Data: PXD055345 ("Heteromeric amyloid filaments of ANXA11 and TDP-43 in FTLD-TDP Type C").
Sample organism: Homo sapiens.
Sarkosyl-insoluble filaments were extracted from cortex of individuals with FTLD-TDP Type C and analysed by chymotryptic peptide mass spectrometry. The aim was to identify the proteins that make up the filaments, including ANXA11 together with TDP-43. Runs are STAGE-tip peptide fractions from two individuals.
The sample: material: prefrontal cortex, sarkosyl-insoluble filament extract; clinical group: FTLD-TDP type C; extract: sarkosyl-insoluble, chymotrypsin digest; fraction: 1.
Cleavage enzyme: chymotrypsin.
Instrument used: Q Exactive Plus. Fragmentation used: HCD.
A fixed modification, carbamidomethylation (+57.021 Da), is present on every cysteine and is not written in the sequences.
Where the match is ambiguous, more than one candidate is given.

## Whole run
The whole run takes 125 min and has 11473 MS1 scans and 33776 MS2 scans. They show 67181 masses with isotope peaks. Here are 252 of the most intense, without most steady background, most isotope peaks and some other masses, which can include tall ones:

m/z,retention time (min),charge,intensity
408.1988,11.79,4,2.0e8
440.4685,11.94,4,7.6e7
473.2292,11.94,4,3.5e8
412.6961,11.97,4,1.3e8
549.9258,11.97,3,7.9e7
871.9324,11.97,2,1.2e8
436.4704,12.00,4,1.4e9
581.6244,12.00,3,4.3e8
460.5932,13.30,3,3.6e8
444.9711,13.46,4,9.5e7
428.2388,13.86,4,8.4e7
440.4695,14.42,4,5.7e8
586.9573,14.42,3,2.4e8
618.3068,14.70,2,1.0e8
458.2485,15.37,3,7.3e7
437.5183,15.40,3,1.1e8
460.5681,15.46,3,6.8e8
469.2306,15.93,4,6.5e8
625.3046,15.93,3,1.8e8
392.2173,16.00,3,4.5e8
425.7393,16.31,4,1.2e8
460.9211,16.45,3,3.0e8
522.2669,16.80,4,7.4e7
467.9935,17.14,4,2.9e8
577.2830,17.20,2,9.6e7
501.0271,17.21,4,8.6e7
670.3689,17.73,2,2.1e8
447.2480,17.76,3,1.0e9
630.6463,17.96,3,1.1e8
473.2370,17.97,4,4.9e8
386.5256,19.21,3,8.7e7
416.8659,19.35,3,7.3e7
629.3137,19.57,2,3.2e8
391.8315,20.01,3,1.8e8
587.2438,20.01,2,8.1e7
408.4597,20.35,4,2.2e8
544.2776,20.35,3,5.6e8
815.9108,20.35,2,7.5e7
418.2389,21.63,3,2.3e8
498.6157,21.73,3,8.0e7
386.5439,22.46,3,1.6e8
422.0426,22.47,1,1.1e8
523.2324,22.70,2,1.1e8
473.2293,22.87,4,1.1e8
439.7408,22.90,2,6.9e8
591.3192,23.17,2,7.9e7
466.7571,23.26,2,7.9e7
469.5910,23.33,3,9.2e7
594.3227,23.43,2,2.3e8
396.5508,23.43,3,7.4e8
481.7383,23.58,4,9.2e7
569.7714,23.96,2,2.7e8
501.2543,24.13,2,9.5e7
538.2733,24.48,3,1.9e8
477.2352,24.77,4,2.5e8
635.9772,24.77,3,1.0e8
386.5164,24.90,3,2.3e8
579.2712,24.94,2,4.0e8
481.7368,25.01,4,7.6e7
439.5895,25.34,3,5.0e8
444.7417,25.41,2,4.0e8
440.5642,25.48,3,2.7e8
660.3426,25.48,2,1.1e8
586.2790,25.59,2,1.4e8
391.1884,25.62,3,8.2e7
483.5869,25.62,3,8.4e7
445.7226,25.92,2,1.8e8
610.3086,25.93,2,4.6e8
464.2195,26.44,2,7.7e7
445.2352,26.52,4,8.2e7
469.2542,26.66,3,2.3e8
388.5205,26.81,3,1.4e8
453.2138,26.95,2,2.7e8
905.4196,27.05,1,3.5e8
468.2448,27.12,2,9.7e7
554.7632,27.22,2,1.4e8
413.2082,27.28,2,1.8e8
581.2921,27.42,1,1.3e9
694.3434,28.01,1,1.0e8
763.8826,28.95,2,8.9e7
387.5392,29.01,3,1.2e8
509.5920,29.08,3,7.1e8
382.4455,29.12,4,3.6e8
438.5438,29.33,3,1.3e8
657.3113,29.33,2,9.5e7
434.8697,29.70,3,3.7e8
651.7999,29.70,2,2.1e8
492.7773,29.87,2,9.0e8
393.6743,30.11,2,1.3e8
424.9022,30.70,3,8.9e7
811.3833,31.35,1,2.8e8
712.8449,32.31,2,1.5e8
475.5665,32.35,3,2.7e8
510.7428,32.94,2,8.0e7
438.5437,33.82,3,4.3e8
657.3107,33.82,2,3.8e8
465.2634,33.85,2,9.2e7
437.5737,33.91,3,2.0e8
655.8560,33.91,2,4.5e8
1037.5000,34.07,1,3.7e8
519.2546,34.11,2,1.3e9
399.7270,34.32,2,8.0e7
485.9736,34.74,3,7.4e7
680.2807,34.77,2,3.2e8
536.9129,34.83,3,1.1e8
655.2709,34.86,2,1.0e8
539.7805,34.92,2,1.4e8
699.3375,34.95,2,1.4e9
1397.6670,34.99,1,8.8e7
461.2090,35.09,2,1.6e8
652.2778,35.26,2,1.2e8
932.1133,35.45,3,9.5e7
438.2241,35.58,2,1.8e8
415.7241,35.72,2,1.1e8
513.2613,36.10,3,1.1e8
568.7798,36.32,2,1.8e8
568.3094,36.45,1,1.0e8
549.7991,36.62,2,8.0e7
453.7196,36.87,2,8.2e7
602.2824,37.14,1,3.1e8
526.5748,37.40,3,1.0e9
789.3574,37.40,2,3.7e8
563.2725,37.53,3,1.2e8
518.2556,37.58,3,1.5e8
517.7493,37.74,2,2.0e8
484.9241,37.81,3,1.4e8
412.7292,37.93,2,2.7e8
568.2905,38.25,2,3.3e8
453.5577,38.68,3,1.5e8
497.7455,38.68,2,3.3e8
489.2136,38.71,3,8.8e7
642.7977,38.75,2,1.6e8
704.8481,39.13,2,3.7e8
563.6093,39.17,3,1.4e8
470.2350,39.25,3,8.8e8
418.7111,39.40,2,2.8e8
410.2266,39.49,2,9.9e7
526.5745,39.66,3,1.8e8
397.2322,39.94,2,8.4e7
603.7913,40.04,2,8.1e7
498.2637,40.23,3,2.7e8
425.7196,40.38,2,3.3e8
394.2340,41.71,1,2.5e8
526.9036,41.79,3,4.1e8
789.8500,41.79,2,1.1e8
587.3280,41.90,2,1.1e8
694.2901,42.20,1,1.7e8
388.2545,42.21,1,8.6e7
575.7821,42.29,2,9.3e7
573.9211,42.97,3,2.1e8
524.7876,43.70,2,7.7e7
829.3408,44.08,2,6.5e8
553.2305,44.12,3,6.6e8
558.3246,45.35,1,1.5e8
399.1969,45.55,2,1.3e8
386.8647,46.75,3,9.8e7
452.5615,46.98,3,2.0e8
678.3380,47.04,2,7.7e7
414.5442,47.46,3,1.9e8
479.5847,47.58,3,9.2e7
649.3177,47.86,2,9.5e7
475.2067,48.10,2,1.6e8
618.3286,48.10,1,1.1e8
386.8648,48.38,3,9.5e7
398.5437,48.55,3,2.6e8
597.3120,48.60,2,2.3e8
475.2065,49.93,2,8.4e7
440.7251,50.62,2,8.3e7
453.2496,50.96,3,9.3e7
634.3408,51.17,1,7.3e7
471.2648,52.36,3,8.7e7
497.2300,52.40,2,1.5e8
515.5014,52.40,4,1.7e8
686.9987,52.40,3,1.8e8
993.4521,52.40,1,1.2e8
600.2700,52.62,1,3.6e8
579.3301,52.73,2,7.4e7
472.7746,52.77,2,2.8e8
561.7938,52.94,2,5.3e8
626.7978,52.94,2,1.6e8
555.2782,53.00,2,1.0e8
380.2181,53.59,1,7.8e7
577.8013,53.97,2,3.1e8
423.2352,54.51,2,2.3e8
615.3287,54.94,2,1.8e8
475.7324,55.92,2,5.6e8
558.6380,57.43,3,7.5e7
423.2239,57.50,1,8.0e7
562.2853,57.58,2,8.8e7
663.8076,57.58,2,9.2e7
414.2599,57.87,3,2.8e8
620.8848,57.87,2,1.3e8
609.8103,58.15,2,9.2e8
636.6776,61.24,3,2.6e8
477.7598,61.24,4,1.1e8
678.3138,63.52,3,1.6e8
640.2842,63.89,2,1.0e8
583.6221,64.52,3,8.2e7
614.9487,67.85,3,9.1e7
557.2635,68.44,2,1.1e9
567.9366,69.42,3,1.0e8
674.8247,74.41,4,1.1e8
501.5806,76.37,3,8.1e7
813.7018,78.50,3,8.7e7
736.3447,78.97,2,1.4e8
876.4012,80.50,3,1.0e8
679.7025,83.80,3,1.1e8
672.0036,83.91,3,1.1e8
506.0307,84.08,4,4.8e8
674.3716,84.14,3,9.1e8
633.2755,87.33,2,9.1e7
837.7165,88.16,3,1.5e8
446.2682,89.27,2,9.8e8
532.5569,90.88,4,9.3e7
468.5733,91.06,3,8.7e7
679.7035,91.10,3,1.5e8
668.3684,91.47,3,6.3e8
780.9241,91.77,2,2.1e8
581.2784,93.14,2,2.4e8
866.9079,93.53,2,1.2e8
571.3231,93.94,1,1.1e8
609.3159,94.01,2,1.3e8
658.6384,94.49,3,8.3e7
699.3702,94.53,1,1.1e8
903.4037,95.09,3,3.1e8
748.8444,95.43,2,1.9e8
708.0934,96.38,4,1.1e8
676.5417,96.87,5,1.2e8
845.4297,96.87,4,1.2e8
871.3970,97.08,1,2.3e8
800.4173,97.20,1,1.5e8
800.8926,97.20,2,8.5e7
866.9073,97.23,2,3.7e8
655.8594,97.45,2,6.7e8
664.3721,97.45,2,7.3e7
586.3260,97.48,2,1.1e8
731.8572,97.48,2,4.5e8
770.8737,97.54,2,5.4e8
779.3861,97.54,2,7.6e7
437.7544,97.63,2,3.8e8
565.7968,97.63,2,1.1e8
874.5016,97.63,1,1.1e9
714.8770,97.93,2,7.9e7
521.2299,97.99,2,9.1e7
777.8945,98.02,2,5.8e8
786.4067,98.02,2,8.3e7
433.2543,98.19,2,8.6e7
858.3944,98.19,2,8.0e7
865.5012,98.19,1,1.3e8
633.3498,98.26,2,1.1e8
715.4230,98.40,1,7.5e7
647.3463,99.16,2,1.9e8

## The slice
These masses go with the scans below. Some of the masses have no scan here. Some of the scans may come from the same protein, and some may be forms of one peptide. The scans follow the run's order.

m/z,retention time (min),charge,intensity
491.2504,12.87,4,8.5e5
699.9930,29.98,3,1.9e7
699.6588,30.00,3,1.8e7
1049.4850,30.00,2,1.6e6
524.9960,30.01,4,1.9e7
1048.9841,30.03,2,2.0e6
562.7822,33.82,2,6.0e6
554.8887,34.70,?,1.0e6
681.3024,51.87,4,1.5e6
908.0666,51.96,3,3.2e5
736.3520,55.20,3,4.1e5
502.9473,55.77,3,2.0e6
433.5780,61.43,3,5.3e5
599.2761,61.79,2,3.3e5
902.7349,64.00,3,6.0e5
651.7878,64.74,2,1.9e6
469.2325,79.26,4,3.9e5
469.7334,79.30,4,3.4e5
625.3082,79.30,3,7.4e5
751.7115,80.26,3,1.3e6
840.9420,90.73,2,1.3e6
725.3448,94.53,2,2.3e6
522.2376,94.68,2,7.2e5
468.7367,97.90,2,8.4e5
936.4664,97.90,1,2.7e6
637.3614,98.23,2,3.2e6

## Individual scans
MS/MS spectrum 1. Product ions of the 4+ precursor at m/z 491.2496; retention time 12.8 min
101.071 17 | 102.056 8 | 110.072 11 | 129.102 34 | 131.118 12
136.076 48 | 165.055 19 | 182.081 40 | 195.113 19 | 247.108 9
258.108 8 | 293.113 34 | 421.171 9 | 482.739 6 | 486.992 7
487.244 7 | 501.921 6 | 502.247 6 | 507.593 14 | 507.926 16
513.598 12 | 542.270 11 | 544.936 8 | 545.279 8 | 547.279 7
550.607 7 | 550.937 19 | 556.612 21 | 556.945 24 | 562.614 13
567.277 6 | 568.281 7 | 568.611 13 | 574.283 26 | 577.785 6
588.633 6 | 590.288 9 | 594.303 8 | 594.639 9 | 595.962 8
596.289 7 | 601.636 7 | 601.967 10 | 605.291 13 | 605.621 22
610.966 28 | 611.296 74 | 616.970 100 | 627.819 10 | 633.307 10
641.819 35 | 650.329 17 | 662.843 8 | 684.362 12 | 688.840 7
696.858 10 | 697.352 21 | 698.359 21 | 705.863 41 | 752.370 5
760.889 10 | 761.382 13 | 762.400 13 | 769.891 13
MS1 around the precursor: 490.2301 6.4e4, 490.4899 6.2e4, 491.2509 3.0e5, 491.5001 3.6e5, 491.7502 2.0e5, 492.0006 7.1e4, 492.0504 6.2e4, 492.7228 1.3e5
Peaks accounted for: y_14^3+ at 616.970, Y immonium at 136.076, y_1 at 182.081, y_2-H2O at 293.113, y_13^3+ at 574.283, b_11^2+ at 698.359, Q immonium at 101.071, b_12^2+ at 762.400, int QREQ at 542.270, b_14^3+ isotope at 594.639, y_3-H2O at 421.171, y_9^2+ at 590.288, E immonium at 102.056, b_10^2+ at 662.843, b_14^3+ at 594.303, precursor-NH3^4+ at 486.992, precursor-NH3^4+ isotope at 487.244, y_4 at 567.277
Possible peptides: {"IQREQQQREQAKQEY": "99%"}

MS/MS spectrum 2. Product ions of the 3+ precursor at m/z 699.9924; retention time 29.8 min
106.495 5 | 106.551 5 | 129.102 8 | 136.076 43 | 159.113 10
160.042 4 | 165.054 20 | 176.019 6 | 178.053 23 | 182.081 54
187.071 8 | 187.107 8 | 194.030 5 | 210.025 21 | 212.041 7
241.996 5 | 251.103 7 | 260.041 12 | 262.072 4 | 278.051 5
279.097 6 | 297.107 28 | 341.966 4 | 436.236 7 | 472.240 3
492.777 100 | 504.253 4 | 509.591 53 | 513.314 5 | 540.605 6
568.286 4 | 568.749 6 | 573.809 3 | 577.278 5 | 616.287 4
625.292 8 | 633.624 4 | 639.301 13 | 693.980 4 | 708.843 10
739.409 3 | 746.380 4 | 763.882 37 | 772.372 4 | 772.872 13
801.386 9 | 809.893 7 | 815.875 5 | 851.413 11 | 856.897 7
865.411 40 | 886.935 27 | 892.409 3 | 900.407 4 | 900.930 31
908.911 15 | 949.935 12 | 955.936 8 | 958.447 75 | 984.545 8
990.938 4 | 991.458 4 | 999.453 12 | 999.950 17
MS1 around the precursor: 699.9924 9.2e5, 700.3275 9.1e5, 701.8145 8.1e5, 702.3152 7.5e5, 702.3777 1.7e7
Peaks accounted for: b_16^2+ at 958.447, y_1 at 182.081, Y immonium at 136.076, b_14^2+ at 865.411, b_12-H2O^2+ at 763.882, b_15^2+ at 900.930, y_2 at 297.107, y_16^2+ isotope at 999.950, b_12^2+ at 772.872, y_16^2+ at 999.453, b_16-NH3^2+ at 949.935, a_2 at 159.113, b_11^2+ at 708.843, b_13^2+ at 801.386, int AD at 187.071, b_2 at 187.107, y_15^2+ at 955.936, b_14-NH3^2+ at 856.897, y_2-H2O at 279.097, precursor-NH3^3+ at 693.980, y_16-NH3^2+ at 990.938, b_15-NH3^2+ at 892.409
Possible peptides: {"VSSEERKERWEQGQADY isolated at M+1": "99%"}

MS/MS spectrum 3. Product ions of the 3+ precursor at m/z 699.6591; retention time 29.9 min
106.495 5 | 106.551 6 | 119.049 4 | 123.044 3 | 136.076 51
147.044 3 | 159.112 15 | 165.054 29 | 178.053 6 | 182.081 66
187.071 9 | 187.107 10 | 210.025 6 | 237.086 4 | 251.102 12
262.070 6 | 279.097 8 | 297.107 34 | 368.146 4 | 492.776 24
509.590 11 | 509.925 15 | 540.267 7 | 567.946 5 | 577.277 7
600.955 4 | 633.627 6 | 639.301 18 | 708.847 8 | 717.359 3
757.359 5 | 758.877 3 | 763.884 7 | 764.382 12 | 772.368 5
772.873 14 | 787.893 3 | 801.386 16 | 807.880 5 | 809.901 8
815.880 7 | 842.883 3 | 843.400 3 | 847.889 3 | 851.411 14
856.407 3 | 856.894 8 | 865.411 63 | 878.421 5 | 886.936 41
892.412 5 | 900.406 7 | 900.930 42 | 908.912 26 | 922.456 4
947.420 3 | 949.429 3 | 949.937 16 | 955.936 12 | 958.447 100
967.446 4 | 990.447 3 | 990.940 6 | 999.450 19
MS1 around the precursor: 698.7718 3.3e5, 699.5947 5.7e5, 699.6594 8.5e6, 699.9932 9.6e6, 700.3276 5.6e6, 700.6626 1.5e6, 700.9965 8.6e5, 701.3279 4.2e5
Peaks accounted for: b_16^2+ at 958.447, y_1 at 182.081, b_14^2+ at 865.411, Y immonium at 136.076, b_15^2+ at 900.930, y_2 at 297.107, y_16^2+ at 999.450, b_13^2+ at 801.386, b_16-NH3^2+ at 949.937, a_2 at 159.112, b_12^2+ at 772.873, y_15^2+ at 955.936, b_2 at 187.107, int AD at 187.071, b_14-NH3^2+ at 856.894, b_11^2+ at 708.847, y_2-H2O at 279.097, y_16-NH3^2+ at 990.940, b_15-NH3^2+ at 892.412, y_3 at 368.146, b_16-H2O^2+ at 949.429, y_13^2+ at 847.889, y_16-H2O^2+ at 990.447, y_15-NH3^2+ at 947.420, b_14-H2O^2+ at 856.407
Possible peptides: {"VSSEERKERWEQGQADY": "99%"}

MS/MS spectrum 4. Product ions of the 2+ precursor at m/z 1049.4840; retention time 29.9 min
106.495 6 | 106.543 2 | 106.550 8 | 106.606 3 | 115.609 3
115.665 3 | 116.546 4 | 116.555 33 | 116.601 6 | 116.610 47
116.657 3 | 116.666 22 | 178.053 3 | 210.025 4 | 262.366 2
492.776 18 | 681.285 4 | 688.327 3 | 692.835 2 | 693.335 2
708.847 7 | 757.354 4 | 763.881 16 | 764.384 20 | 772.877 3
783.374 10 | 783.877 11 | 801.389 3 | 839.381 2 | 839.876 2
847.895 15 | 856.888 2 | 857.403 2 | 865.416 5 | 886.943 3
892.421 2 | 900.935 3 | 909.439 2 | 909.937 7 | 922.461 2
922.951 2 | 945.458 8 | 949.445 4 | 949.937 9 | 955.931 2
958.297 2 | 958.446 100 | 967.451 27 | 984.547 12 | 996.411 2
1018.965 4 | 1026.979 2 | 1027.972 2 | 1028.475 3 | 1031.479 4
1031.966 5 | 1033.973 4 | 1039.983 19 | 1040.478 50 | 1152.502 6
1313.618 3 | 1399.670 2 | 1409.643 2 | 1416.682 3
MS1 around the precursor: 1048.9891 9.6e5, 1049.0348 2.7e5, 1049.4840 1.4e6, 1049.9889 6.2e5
Peaks accounted for: b_16^2+ at 958.446, precursor-NH3^2+ at 1040.478, precursor-H2O^2+ at 1039.983, y_13^2+ at 847.895, y_12^2+ isotope at 783.877, y_12^2+ at 783.374, b_16-NH3^2+ at 949.937, b_8 at 945.458, b_11^2+ at 708.847, y_9 at 1152.502, b_14^2+ at 865.416, y_6 at 681.285, b_16-H2O^2+ at 949.445, b_15^2+ at 900.935, b_13^2+ at 801.389, b_12^2+ at 772.877, b_6 at 688.327, b_11 at 1416.682, b_11-NH3 at 1399.670, b_15-NH3^2+ at 892.421, y_13-NH3^2+ isotope at 839.876, y_11 at 1409.643, y_15^2+ at 955.931, y_13-NH3^2+ at 839.381, y_8 at 996.411
Possible peptides: {"VSSEERKERWEQGQADY isolated at M+1": "99%"}

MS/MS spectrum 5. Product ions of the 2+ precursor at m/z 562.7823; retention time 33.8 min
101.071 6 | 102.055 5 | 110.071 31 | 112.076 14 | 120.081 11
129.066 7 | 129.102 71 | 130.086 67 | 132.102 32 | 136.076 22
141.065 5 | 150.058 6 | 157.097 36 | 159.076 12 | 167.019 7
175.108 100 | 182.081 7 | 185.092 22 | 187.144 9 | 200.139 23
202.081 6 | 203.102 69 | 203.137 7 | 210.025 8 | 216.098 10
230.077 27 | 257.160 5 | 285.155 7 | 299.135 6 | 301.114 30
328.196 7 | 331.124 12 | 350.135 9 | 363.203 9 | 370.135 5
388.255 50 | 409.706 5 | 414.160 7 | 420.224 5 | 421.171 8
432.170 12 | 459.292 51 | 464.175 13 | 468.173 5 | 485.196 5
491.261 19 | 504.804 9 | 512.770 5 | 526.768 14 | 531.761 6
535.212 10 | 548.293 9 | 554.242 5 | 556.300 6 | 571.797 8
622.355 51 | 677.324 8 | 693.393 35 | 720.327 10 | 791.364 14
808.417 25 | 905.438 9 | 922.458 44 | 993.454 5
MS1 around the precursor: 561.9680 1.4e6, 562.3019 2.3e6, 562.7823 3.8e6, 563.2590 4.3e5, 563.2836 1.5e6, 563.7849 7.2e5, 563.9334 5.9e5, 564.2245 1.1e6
Peaks accounted for: a_2 at 175.108, b_2 at 203.102, y_5 at 459.292, y_6 at 622.355, y_4 at 388.255, y_9 at 922.458, y_7 at 693.393, y_1 at 132.102, int NDA at 301.114, int ND at 230.077, y_8 at 808.417, int AK at 200.139, b_2-H2O at 185.092, Y immonium at 136.076, int NDAY at 464.175, int TND at 331.124, b_4 at 432.170, int TN at 216.098, y_9-NH3 at 905.438, int DAY at 350.135, int YAK at 363.203, int DAYA at 421.171, int GA at 129.066, int AKGA at 328.196, b_4-H2O at 414.160, y_2 at 203.137, int GA-CO at 101.071, int ND-CO at 202.081, b_3-H2O at 299.135, b_10 at 993.454, b_5-H2O at 485.196, int AKG at 257.160, int YAKG at 420.224
Possible peptides: {"TTNDAYAKGAL": "99%"}

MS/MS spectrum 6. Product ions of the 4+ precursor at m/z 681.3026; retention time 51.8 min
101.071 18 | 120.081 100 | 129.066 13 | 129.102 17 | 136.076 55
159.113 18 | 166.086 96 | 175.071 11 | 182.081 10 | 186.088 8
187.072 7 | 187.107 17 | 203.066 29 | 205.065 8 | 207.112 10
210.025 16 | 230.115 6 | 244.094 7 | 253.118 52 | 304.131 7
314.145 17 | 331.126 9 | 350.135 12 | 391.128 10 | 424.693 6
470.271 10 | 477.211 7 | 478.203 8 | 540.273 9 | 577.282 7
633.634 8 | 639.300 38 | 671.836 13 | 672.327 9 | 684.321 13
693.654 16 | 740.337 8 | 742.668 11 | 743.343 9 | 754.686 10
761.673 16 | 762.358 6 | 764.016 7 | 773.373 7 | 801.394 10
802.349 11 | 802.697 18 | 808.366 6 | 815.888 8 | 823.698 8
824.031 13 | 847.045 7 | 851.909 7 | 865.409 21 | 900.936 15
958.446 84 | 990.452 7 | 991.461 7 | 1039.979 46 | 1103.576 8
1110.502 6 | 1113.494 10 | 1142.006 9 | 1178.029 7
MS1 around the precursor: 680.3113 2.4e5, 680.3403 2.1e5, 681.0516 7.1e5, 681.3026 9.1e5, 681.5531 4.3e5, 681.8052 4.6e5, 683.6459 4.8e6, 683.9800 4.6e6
Peaks accounted for: F immonium at 120.081, y_1 at 166.086, b_16^2+ at 958.446, Y immonium at 136.076, y_2 at 253.118, b_17^2+ at 1039.979, b_16^3+ at 639.300, int DS at 203.066, b_14^2+ at 865.409, a_2 at 159.113, Q immonium at 101.071, b_2 at 187.107, int QGQ at 314.145, b_17^3+ at 693.654, b_19^3+ at 761.673, b_15^2+ at 900.936, int GA at 129.066, b_21^3+ isotope at 824.031, y_3-H2O at 350.135, b_18^3+ at 742.668, int SS at 175.071, b_18^2+ at 1113.494, b_13^2+ at 801.394, int M[+15.9949]GAD at 391.128, b_19^2+ at 1142.006, int GADS at 331.126, int QG at 186.088, int M[+15.9949]G at 205.065, b_21^3+ at 823.698, int GAD at 244.094, b_14^3+ at 577.282, int AD at 187.072
Possible peptides: {"VSSEERKERWEQGQADYM[+15.9949]GADSF isolated at M+1": "90%"}

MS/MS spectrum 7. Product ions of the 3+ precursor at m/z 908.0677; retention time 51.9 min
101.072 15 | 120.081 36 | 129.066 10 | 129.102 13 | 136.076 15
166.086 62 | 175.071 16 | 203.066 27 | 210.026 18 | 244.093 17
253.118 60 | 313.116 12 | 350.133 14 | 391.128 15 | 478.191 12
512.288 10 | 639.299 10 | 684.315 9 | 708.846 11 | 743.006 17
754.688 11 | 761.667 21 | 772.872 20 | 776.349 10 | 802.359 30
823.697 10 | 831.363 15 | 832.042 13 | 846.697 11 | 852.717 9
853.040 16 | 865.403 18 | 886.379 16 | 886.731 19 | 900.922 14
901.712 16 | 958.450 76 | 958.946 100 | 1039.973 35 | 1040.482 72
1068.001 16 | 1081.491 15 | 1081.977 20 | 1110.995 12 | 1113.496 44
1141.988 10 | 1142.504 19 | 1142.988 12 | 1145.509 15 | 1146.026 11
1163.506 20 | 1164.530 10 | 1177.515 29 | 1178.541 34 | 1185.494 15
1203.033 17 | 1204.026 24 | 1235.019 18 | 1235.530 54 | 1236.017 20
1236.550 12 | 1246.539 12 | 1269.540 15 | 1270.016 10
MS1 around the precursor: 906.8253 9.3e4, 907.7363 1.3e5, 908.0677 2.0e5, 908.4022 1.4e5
Peaks accounted for: b_16^2+ isotope at 958.946, b_16^2+ at 958.450, b_17^2+ isotope at 1040.482, y_1 at 166.086, y_2 at 253.118, b_21^2+ isotope at 1235.530, b_18^2+ at 1113.496, F immonium at 120.081, b_17^2+ at 1039.973, b_20^2+ at 1177.515, b_12^2+ at 772.872, b_14^2+ at 865.403, b_21^2+ at 1235.019, int GAD at 244.093, precursor-H2O^3+ at 901.712, Y immonium at 136.076, Q immonium at 101.072, int M[+15.9949]GAD at 391.128, b_22-H2O^2+ at 1269.540, y_3-H2O at 350.133, b_15^2+ at 900.922, y_5-H2O at 478.191, b_11^2+ at 708.846, b_19^2+ at 1141.988, b_22-NH3^2+ at 1270.016
Possible peptides: {"VSSEERKERWEQGQADYM[+15.9949]GADSF isolated at M+1": "99%"}

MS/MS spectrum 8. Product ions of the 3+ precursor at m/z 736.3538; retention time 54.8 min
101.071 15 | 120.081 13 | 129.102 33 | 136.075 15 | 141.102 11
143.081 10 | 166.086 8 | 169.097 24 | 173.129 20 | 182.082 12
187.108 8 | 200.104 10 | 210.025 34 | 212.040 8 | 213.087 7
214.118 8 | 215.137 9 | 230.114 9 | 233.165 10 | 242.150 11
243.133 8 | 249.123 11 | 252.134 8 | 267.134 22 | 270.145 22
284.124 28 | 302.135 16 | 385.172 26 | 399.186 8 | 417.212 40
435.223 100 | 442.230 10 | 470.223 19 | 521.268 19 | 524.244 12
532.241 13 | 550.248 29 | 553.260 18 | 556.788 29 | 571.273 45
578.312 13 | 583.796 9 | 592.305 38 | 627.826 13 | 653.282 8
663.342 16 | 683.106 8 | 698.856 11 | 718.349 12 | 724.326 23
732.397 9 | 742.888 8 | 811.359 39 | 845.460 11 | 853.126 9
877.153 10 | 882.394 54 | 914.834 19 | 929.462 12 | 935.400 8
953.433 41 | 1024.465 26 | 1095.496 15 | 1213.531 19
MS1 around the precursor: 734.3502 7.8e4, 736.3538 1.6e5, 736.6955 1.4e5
Peaks accounted for: y_8 at 882.394, y_9 at 953.433, y_7 at 811.359, b_11^2+ at 592.305, b_2^2+ at 129.102, b_10^2+ at 556.788, y_10 at 1024.465, y_6 at 724.326, b_9^2+ at 521.268, b_13^2+ at 663.342, y_11 at 1095.496, Q immonium at 101.071, b_12^2+ at 627.826, F immonium at 120.081, y_4 at 524.244, b_14^2+ at 698.856, int AAS at 230.114, b_11-NH3^2+ at 583.796, int AAA at 214.118, y_1 at 166.086, y_5 at 653.282
Possible peptides: {"KKQQEEAQAAAAAASAESRDF": "90%"}

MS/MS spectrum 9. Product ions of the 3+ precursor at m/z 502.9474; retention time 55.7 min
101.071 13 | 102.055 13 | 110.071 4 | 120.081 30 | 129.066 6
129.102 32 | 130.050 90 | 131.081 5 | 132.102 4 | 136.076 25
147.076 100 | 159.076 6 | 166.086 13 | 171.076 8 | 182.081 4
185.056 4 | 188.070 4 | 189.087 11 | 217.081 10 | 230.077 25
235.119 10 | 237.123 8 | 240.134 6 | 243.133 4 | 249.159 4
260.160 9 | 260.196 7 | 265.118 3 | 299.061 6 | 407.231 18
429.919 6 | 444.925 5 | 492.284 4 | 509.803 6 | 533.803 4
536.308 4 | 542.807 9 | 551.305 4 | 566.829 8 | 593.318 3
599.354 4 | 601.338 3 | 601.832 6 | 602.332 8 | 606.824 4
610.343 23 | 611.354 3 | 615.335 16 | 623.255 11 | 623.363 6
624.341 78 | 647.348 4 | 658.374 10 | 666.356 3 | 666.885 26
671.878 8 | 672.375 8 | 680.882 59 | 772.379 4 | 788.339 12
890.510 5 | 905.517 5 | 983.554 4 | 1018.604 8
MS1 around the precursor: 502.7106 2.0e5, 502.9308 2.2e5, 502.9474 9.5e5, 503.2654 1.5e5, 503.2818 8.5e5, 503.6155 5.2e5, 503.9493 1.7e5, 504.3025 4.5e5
Peaks accounted for: y_1 at 147.076, y_1-NH3 at 130.050, b_10^2+ at 624.341, b_11^2+ at 680.882, Y immonium at 136.076, b_2 at 230.077, b_10-H2O^2+ at 615.335, Q immonium at 101.071, int DT-CO at 189.087, int DT at 217.081, y_2 at 260.160, b_9^2+ at 542.807, b_11-NH3^2+ at 672.375, b_11-H2O^2+ at 671.878, int TY-CO at 237.123, y_1-H2O at 129.066, b_9-H2O^2+ at 533.803, b_8^2+ at 492.284, y_2-NH3 at 243.133, b_8 at 983.554, int TY at 265.118
Possible peptides: {"DNIKRKLDTYLQ": "90%"}

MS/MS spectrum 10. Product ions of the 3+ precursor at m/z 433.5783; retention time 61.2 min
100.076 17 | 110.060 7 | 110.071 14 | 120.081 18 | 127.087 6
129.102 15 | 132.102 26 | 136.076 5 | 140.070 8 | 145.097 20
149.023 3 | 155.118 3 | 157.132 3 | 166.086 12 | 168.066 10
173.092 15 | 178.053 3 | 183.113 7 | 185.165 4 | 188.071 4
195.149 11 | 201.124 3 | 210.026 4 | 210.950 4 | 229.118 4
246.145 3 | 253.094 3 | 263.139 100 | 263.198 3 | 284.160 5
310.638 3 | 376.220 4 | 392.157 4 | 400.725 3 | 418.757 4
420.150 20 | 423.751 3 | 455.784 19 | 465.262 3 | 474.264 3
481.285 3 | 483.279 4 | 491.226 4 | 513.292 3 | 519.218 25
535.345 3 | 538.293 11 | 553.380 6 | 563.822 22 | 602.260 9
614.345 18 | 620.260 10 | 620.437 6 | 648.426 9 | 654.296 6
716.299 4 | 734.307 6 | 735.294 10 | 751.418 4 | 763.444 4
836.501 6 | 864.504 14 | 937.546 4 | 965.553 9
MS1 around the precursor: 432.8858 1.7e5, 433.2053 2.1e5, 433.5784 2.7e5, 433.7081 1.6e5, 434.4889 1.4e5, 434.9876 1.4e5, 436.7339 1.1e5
Peaks accounted for: y_2 at 263.139, y_9^2+ at 563.822, a_2 at 145.097, y_7^2+ at 455.784, F immonium at 120.081, y_10^2+ at 614.345, b_2 at 173.092, H immonium at 110.071, y_1 at 166.086, int DI at 229.118, y_3 at 376.220, int IRKH at 535.345, a_3 at 246.145, y_8^2+ at 513.292, int DI-CO at 201.124
Possible peptides: {"ATTDIRKHLPF": "99%"}

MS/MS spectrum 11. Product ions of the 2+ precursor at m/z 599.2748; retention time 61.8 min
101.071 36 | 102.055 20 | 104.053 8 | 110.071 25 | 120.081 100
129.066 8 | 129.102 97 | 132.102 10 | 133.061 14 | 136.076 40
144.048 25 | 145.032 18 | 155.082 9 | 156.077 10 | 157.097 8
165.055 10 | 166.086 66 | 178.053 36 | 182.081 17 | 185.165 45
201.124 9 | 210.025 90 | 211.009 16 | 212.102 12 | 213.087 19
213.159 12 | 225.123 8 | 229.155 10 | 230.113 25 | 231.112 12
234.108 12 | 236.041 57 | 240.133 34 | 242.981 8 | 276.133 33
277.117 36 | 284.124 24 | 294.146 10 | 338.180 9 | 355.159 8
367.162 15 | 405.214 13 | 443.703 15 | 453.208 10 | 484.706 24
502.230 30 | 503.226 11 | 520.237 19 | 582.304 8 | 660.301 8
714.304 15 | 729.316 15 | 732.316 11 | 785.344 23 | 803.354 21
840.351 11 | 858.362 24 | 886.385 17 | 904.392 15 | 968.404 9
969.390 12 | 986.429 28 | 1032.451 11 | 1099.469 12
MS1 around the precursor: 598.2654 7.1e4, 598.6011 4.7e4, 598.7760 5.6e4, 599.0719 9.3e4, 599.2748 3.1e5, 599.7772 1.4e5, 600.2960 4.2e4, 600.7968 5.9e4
Peaks accounted for: F immonium at 120.081, y_1 at 166.086, Q immonium at 101.071, y_2-NH3 at 277.117, b_2-H2O at 240.133, y_2-H2O at 276.133, b_4-H2O at 502.230, int PDA at 284.124, b_7-H2O at 785.344, b_7 at 803.354, a_1 at 102.055, b_4 at 520.237, b_8-H2O at 886.385, b_6-H2O at 714.304, b_8-H2O^2+ at 443.703, b_8 at 904.392, b_3 at 405.214, b_9 at 1032.451, b_6 at 732.316, y_2 at 294.146, y_6-H2O at 660.301
Possible peptides: {"EKFDPDATQF": "99%"}

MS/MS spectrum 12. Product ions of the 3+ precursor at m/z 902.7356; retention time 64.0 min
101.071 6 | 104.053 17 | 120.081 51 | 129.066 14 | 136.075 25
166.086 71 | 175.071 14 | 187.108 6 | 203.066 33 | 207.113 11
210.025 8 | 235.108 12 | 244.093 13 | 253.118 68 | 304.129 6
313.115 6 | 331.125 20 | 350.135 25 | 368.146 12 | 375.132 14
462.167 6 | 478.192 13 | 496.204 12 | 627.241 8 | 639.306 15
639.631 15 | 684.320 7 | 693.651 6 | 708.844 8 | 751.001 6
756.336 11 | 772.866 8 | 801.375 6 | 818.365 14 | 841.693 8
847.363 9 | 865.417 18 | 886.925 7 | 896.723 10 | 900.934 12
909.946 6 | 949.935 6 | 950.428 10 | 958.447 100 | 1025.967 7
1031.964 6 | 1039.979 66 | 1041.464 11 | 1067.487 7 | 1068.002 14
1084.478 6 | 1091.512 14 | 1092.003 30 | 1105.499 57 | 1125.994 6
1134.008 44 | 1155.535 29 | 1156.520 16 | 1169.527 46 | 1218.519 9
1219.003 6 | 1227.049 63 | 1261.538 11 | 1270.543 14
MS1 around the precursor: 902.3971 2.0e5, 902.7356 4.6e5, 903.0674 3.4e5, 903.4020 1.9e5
Peaks accounted for: b_16^2+ at 958.447, y_1 at 166.086, y_2 at 253.118, b_17^2+ at 1039.979, b_21^2+ at 1227.049, b_18^2+ at 1105.499, F immonium at 120.081, b_20^2+ at 1169.527, b_19^2+ at 1134.008, int DS at 203.066, Y immonium at 136.075, y_3-H2O at 350.135, int GADS at 331.125, b_14^2+ at 865.417, M immonium at 104.053, int GA at 129.066, int SS at 175.071, int MGAD at 375.132, int GAD at 244.093, y_5-H2O at 478.192, b_15^2+ at 900.934, y_5 at 496.204, y_2-H2O at 235.108, y_3 at 368.146, precursor-NH3^3+ at 896.723, b_21-NH3^2+ at 1218.519, y_6 at 627.241, b_11^2+ at 708.844, Q immonium at 101.071, b_16-NH3^2+ at 949.935, b_2 at 187.108
Possible peptides: {"VSSEERKERWEQGQADYMGADSF isolated at M+1": "99%"}

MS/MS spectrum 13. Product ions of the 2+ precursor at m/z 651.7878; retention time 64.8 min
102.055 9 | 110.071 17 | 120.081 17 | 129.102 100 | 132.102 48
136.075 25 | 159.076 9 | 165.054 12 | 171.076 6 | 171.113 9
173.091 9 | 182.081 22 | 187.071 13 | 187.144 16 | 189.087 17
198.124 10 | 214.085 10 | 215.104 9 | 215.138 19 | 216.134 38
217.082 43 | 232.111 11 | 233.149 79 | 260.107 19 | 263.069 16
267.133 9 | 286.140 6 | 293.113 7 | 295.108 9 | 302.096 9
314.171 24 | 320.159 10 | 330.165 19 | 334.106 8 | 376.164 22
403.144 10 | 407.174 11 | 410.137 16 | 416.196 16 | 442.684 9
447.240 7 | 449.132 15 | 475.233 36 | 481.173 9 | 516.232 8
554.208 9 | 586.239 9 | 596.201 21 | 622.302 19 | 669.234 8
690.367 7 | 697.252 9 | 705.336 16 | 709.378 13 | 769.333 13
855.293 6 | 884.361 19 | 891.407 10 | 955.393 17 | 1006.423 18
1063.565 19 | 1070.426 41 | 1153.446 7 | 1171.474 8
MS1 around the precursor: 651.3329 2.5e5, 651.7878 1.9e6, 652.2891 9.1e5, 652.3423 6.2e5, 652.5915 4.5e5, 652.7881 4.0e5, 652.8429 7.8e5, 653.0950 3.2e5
Peaks accounted for: y_2 at 233.149, y_1 at 132.102, b_9 at 1070.426, b_2 at 216.134, b_4 at 475.233, b_3 at 376.164, y_3-H2O at 330.165, b_7 at 884.361, y_2-H2O at 215.138, b_5 at 622.302, b_9-CH4SO at 1006.423, F immonium at 120.081, b_8 at 955.393, int FM[+15.9949]D at 410.137, b_6-CH4SO at 705.336, int M[+15.9949]DAD at 449.132, b_6 at 769.333, int CVF at 407.174, int DADT at 403.144, b_8-CH4SO at 891.407, b_2-H2O at 198.124, b_10^2+ at 586.239, b_7^2+ at 442.684, int FM[+15.9949]DA at 481.173, int DAD at 302.096, int CVFM[+15.9949] at 554.208, int M[+15.9949]DA at 334.106, y_5-H2O at 516.232, b_10 at 1171.474, a_4 at 447.240
Possible peptides: {"SKCVFM[+15.9949]DADTL": "99%"}

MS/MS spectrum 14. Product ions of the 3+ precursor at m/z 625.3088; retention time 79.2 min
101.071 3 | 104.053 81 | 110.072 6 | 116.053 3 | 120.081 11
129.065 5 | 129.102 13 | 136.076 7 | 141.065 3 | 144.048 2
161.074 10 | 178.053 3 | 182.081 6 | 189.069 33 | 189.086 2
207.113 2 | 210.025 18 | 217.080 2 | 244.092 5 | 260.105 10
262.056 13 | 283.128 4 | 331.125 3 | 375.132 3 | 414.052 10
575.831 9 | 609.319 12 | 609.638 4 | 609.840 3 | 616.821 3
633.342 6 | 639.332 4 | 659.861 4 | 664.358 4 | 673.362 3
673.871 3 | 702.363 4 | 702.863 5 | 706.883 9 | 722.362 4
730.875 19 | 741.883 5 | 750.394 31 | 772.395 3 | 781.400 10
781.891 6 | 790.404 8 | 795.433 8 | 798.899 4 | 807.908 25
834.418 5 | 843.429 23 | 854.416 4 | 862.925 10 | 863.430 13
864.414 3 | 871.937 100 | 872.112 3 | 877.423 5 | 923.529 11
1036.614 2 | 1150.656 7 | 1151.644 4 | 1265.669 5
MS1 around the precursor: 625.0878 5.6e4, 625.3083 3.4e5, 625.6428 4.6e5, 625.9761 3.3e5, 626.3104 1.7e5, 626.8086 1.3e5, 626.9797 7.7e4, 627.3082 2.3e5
Peaks accounted for: y_15^2+ at 871.937, M immonium at 104.053, b_2 at 189.069, y_12^2+ at 750.394, y_13^2+ at 807.908, y_14^2+ at 843.429, y_15-NH3^2+ at 863.430, F immonium at 120.081, y_7 at 923.529, y_15-H2O^2+ at 862.925, b_3 at 260.105, a_2 at 161.074, y_11^2+ at 706.883, y_9^2+ at 575.831, y_6 at 795.433, Y immonium at 136.076, y_9 at 1150.656, y_10^2+ at 633.342, y_1 at 182.081, int GAD at 244.092, int GA at 129.065, y_12-NH3^2+ at 741.883, y_14-H2O^2+ at 834.418, y_2 at 283.128, y_13-H2O^2+ at 798.899, y_5 at 639.332, b_4 at 375.132, int GADS at 331.125, int GA-CO at 101.071, int DT at 217.080, y_8 at 1036.614, int DT-CO at 189.086
Possible peptides: {"MGADSFDNIKRKLDTY": "99%"}

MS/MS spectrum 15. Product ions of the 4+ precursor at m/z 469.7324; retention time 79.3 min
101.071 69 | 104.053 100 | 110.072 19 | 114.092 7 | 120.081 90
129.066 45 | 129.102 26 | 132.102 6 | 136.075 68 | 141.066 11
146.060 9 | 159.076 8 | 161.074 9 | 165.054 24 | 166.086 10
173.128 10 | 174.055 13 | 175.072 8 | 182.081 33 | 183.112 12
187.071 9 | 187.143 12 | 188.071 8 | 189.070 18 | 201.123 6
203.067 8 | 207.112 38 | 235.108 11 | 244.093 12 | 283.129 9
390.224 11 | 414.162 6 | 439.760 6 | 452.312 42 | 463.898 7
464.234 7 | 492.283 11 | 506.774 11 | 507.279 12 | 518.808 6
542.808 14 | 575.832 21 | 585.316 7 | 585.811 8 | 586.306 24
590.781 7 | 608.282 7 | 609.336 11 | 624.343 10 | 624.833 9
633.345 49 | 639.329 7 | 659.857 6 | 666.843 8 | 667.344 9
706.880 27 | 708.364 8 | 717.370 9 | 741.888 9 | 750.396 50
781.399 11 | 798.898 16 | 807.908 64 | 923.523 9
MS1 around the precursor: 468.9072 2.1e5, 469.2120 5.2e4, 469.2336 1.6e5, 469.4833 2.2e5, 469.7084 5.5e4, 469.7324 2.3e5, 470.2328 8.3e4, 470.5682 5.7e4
Peaks accounted for: M immonium at 104.053, F immonium at 120.081, int GA-CO at 101.071, Y immonium at 136.075, y_13^2+ at 807.908, y_12^2+ at 750.396, y_10^2+ at 633.345, int GA at 129.066, int SF-CO at 207.112, y_1 at 182.081, y_11^2+ at 706.880, y_9^2+ at 575.832, b_2 at 189.070, y_13-H2O^2+ at 798.898, int GAD at 244.093, int SF at 235.108, y_10-H2O^2+ at 624.343, int AD at 187.071, a_2 at 161.074, y_10-NH3^2+ at 624.833, y_2 at 283.129, y_12-NH3^2+ at 741.888, y_7 at 923.523, int DS-CO at 175.072, int DS at 203.067, int AD-CO at 159.076, y_5 at 639.329, y_8^2+ at 518.808
Possible peptides: {"MGADSFDNIKRKLDTY isolated at M+2": "99%"}

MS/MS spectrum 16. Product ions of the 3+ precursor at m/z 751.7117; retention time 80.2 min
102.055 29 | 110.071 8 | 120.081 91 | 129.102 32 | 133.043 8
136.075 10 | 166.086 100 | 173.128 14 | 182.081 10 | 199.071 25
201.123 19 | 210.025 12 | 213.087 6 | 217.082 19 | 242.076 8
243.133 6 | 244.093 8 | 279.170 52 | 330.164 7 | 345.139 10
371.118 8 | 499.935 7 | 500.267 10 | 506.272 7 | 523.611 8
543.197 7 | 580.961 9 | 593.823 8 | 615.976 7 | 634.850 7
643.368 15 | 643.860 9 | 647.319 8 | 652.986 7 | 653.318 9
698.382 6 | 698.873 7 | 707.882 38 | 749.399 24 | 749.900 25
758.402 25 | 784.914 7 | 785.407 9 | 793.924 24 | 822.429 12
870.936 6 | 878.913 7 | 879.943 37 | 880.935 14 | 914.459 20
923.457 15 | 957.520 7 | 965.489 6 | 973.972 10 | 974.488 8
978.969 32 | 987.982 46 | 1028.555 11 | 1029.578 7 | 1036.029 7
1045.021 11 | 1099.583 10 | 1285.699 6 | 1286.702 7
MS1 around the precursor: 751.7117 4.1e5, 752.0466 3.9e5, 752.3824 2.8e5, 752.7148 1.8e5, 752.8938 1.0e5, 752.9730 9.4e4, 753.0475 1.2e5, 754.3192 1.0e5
Peaks accounted for: none
Possible peptides: not identified

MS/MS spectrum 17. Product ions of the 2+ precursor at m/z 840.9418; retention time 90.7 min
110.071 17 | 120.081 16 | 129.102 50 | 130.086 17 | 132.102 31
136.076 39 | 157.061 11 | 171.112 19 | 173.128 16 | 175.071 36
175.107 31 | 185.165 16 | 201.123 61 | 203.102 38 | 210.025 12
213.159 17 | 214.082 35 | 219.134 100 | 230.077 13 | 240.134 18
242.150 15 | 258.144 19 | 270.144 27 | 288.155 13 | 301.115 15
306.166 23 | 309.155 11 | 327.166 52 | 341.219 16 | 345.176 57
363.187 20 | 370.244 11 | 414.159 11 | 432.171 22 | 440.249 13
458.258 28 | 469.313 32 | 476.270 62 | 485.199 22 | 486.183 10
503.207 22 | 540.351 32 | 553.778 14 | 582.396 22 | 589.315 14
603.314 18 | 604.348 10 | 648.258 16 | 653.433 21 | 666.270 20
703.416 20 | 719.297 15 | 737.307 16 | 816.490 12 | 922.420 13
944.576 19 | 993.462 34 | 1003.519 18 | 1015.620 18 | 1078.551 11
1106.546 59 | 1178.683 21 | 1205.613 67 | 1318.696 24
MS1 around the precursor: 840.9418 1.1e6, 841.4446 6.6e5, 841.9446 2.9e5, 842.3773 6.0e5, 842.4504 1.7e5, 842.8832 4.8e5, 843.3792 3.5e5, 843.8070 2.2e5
Relative to scan 5, the neutral mass is about 556.32 Da heavier. Shared peaks include that scan's b_2, b_4, b_10 and y_1. Shifted by that mass: scan 5's y_4 to 944.576 (y_10 here), y_5 to 1015.620 (y_11 here), y_6 to 1178.683 (y_12 here).
Peaks accounted for: y_2 at 219.134, b_12 at 1205.613, y_5 at 476.270, y_2-H2O at 201.123, b_11 at 1106.546, y_4-H2O at 345.176, Y immonium at 136.076, b_2 at 203.102, int SS at 175.071, b_10 at 993.462, y_1 at 132.102, a_2 at 175.107, y_5-H2O at 458.258, b_13 at 1318.696, y_3 at 306.166, b_5 at 503.207, b_4 at 432.171, b_5-H2O at 485.199, y_12 at 1178.683, b_6 at 666.270, y_4 at 363.187, y_10 at 944.576, int LGS at 258.144, int LG at 171.112, y_11 at 1015.620, int LGS-H2O at 240.134, b_12^2+ at 603.314, int LV at 213.159, b_7 at 737.307, int LV-CO at 185.165, b_6-H2O at 648.258, int GALV at 341.219, int NDA at 301.115, b_7-H2O at 719.297, int GAL at 242.150, b_11^2+ at 553.778, y_3-H2O at 288.155, b_9 at 922.420, int ND at 230.077, y_9 at 816.490, int KGAL at 370.244, b_4-H2O at 414.159, int SS-H2O at 157.061, a_11 at 1078.551, b_5-NH3 at 486.183
Possible peptides: {"TTNDAYAKGALVLGSSL": "99%"}

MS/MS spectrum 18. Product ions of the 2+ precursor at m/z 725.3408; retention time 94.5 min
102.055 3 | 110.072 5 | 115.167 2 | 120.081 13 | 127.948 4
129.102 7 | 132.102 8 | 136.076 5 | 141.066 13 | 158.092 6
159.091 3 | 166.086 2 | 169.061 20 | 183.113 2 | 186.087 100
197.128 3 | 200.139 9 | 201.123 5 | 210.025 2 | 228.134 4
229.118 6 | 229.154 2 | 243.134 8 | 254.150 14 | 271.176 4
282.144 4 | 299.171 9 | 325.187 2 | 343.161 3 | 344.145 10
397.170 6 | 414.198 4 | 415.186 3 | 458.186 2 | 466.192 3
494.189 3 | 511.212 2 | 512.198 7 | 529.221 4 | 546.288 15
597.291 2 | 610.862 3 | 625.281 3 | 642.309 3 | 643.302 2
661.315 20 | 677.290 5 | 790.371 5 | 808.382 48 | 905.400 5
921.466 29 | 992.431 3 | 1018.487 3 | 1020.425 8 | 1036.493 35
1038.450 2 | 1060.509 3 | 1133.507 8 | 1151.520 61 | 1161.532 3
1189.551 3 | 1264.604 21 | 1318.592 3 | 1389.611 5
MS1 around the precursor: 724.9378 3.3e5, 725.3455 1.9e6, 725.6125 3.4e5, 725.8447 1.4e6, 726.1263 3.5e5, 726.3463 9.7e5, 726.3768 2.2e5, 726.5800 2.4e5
Peaks accounted for: b_2 at 186.087, y_9 at 1151.520, y_6 at 808.382, y_8 at 1036.493, y_7 at 921.466, y_10 at 1264.604, y_5 at 661.315, b_2-NH3 at 169.061, y_4 at 546.288, F immonium at 120.081, int IDD at 344.145, int NI-CO at 200.139, b_3 at 299.171, y_9-H2O at 1133.507, y_2-H2O at 243.134, y_1 at 132.102, b_5-NH3 at 512.198, b_4-NH3 at 397.170, int ID at 229.118, a_2 at 158.092, int ID-CO at 201.123, y_6-H2O at 790.371, b_3-NH3 at 282.144, b_5 at 529.221, b_4 at 414.198, a_3 at 271.176, int NI at 228.134, b_10 at 1189.551, E immonium at 102.055, int NID at 343.161, b_9 at 1060.509, b_6-NH3 at 625.281, b_6 at 642.309, y_8-H2O at 1018.487, b_11 at 1318.592, b_5-H2O at 511.212, y_5-H2O at 643.302, int NIDD at 458.186
Possible peptides: {"ANIDDLFDREEL": "90%"}

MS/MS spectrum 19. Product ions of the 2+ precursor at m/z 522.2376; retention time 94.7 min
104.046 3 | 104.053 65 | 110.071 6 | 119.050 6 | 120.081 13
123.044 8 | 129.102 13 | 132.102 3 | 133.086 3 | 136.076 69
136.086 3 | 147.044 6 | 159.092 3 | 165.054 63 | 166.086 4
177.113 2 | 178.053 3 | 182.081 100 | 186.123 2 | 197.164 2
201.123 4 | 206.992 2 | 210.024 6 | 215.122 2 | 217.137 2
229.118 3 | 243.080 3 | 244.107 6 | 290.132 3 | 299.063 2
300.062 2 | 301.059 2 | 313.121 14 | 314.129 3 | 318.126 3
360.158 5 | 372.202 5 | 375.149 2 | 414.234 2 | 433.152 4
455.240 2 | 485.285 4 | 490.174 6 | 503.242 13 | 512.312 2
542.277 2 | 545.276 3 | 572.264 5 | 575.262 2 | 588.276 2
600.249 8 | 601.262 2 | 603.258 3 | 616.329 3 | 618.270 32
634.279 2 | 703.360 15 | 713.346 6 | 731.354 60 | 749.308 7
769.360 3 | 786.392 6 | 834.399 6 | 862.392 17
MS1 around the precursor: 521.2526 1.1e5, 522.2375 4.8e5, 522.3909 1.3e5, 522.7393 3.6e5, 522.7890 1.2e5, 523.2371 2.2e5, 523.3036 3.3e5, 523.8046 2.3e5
Peaks accounted for: y_1 at 182.081, Y immonium at 136.076, M immonium at 104.053, b_6 at 731.354, b_5 at 618.270, b_7 at 862.392, a_6 at 703.360, y_2 at 313.121, b_4 at 503.242, a_7 at 834.399, b_6-H2O at 713.346, int GW at 244.107, int GWMD at 490.174, b_3 at 372.202, int MDI at 360.158, int WMD at 433.152, int DI-CO at 201.123, W immonium at 159.092, int WM at 318.126, int WM-CO at 290.132, int DI at 229.118, int GWM at 375.149, b_2 at 186.123
Possible peptides: {"KGWMDIMY": "99%"}

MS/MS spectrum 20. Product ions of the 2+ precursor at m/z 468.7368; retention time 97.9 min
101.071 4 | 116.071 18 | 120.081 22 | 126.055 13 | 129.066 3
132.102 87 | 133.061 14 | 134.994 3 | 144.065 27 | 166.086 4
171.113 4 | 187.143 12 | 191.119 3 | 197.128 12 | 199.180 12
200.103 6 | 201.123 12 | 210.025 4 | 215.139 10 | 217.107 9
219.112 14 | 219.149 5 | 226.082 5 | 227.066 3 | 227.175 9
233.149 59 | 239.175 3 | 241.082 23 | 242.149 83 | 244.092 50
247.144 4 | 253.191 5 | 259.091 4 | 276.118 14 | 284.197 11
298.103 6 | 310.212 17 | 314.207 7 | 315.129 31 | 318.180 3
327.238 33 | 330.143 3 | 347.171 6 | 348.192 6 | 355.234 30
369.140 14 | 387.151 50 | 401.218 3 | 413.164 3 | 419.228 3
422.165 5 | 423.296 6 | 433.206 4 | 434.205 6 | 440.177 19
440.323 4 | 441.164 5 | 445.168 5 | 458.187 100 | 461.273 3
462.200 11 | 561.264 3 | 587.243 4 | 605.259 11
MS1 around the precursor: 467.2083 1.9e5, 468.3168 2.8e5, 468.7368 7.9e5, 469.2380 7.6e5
Peaks accounted for: b_4 at 458.187, y_1 at 132.102, y_2 at 233.149, b_3 at 387.151, int DQ at 244.092, int DQA at 315.129, b_1 at 144.065, b_2-H2O at 241.082, F immonium at 120.081, b_4-H2O at 440.177, a_1 at 116.071, int AF at 219.112, b_3-H2O at 369.140, int VT at 201.123, b_5 at 605.259, int DQAF at 462.200, y_2-H2O at 215.139, y_3-H2O at 314.207, int FVT at 348.192, int QA at 200.103, int QAF at 347.171, b_4-NH3 at 441.164, int FV-CO at 219.149, Q immonium at 101.071, int FV at 247.144, b_5-H2O at 587.243, b_2 at 259.091, int AFV at 318.180, int AFVT at 419.228, int AF-CO at 191.119, y_4-H2O at 461.273
Possible peptides: {"[+42.0106]-TDQAFVTL": "99%"}

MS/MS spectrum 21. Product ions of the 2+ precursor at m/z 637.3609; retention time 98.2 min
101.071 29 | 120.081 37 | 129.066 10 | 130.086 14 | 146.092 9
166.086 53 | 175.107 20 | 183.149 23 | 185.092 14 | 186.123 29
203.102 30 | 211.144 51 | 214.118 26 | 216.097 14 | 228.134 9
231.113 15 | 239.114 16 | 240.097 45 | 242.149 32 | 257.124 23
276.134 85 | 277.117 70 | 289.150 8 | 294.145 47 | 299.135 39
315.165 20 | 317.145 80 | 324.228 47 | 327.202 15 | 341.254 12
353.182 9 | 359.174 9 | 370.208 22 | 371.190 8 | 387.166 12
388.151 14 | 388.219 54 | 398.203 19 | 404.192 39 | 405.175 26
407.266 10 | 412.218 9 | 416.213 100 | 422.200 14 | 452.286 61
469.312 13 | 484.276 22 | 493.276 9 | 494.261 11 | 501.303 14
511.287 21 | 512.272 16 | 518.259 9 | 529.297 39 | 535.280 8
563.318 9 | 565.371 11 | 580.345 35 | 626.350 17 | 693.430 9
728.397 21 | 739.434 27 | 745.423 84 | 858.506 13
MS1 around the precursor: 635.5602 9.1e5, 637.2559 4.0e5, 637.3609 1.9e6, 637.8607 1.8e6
Peaks accounted for: b_4 at 416.213, y_2-H2O at 276.134, y_6 at 745.423, b_3 at 317.145, y_2-NH3 at 277.117, int PLLQ at 452.286, a_4 at 388.219, y_1 at 166.086, int LP at 211.144, y_2 at 294.145, int LPL at 324.228, y_3-H2O at 404.192, b_5 at 529.297, b_3-H2O at 299.135, F immonium at 120.081, int PLLQQ at 580.345, int LQ at 242.149, b_2 at 203.102, Q immonium at 101.071, int NV-CO at 186.123, b_7 at 739.434, int NV at 214.118, y_3-NH3 at 405.175, int QQ at 257.124, int LP-CO at 183.149, int LQQ at 370.208, y_6-NH3 at 728.397, b_5-H2O at 511.287, a_2 at 175.107, int TNV at 315.165, b_4-H2O at 398.203, b_6 at 626.350, b_5-NH3 at 512.272, int NVL at 327.202, int TN at 216.097, a_5 at 501.303, b_2-H2O at 185.092, y_3 at 422.200, y_7 at 858.506, y_4-NH3 at 518.259, a_3 at 289.150
Possible peptides: {"TTNVLPLLQQF": "99%"}

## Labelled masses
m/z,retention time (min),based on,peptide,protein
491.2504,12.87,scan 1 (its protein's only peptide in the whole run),IQREQQQREQAKQEY,MRPS27 (rests on one peptide)
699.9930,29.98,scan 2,VSSEERKERWEQGQADY isolated at M+1,GYG1
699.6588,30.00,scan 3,VSSEERKERWEQGQADY,GYG1
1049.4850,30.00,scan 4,VSSEERKERWEQGQADY isolated at M+1,GYG1
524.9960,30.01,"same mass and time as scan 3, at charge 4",VSSEERKERWEQGQADY,GYG1
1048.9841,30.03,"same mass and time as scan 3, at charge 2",VSSEERKERWEQGQADY,GYG1
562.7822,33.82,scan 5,TTNDAYAKGAL,GYG1
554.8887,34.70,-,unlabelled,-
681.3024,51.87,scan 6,VSSEERKERWEQGQADYM[+15.9949]GADSF isolated at M+1,GYG1
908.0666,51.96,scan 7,VSSEERKERWEQGQADYM[+15.9949]GADSF isolated at M+1,GYG1
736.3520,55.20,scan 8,KKQQEEAQAAAAAASAESRDF,SCN2A
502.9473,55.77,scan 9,DNIKRKLDTYLQ,GYG1
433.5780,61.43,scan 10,ATTDIRKHLPF,GYG1
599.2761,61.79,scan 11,EKFDPDATQF,SCN2A (or a close relative)
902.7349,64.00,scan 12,VSSEERKERWEQGQADYMGADSF isolated at M+1,GYG1
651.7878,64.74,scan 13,SKCVFM[+15.9949]DADTL,GYG1
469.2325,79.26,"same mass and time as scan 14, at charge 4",MGADSFDNIKRKLDTY,GYG1
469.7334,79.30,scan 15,MGADSFDNIKRKLDTY isolated at M+2,GYG1
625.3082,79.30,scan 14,MGADSFDNIKRKLDTY,GYG1
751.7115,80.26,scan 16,unlabelled,-
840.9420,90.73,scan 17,TTNDAYAKGALVLGSSL,GYG1
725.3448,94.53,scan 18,ANIDDLFDREEL,GYG1
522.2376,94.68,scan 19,KGWMDIMY,SCN2A (or a close relative)
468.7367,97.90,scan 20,[+42.0106]-TDQAFVTL,GYG1 (or a close relative)
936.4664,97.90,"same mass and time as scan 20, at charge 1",[+42.0106]-TDQAFVTL,GYG1 (or a close relative)
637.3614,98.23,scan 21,TTNVLPLLQQF,GYG1

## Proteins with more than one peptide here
- Scans 2, 3, 4, 5, 6, 7, 9, 10, 12, 13, 14, 15, 17, 18, 20 and 21: 11 peptides of Glycogenin-1 (GYG1, P46976). These scans cover residues 2-26, 96-106, 109-120, 175-185, 254-264 and 316-350 of its 350 residues. 1 of the peptides could also come from a close relative.
- Scans 8, 11 and 19: 3 peptides of Sodium channel protein type 2 subunit alpha (SCN2A, Q99250). These scans cover residues 454-474, 1422-1429 and 1803-1812 of its 2005 residues. 2 of the peptides could also come from a close relative.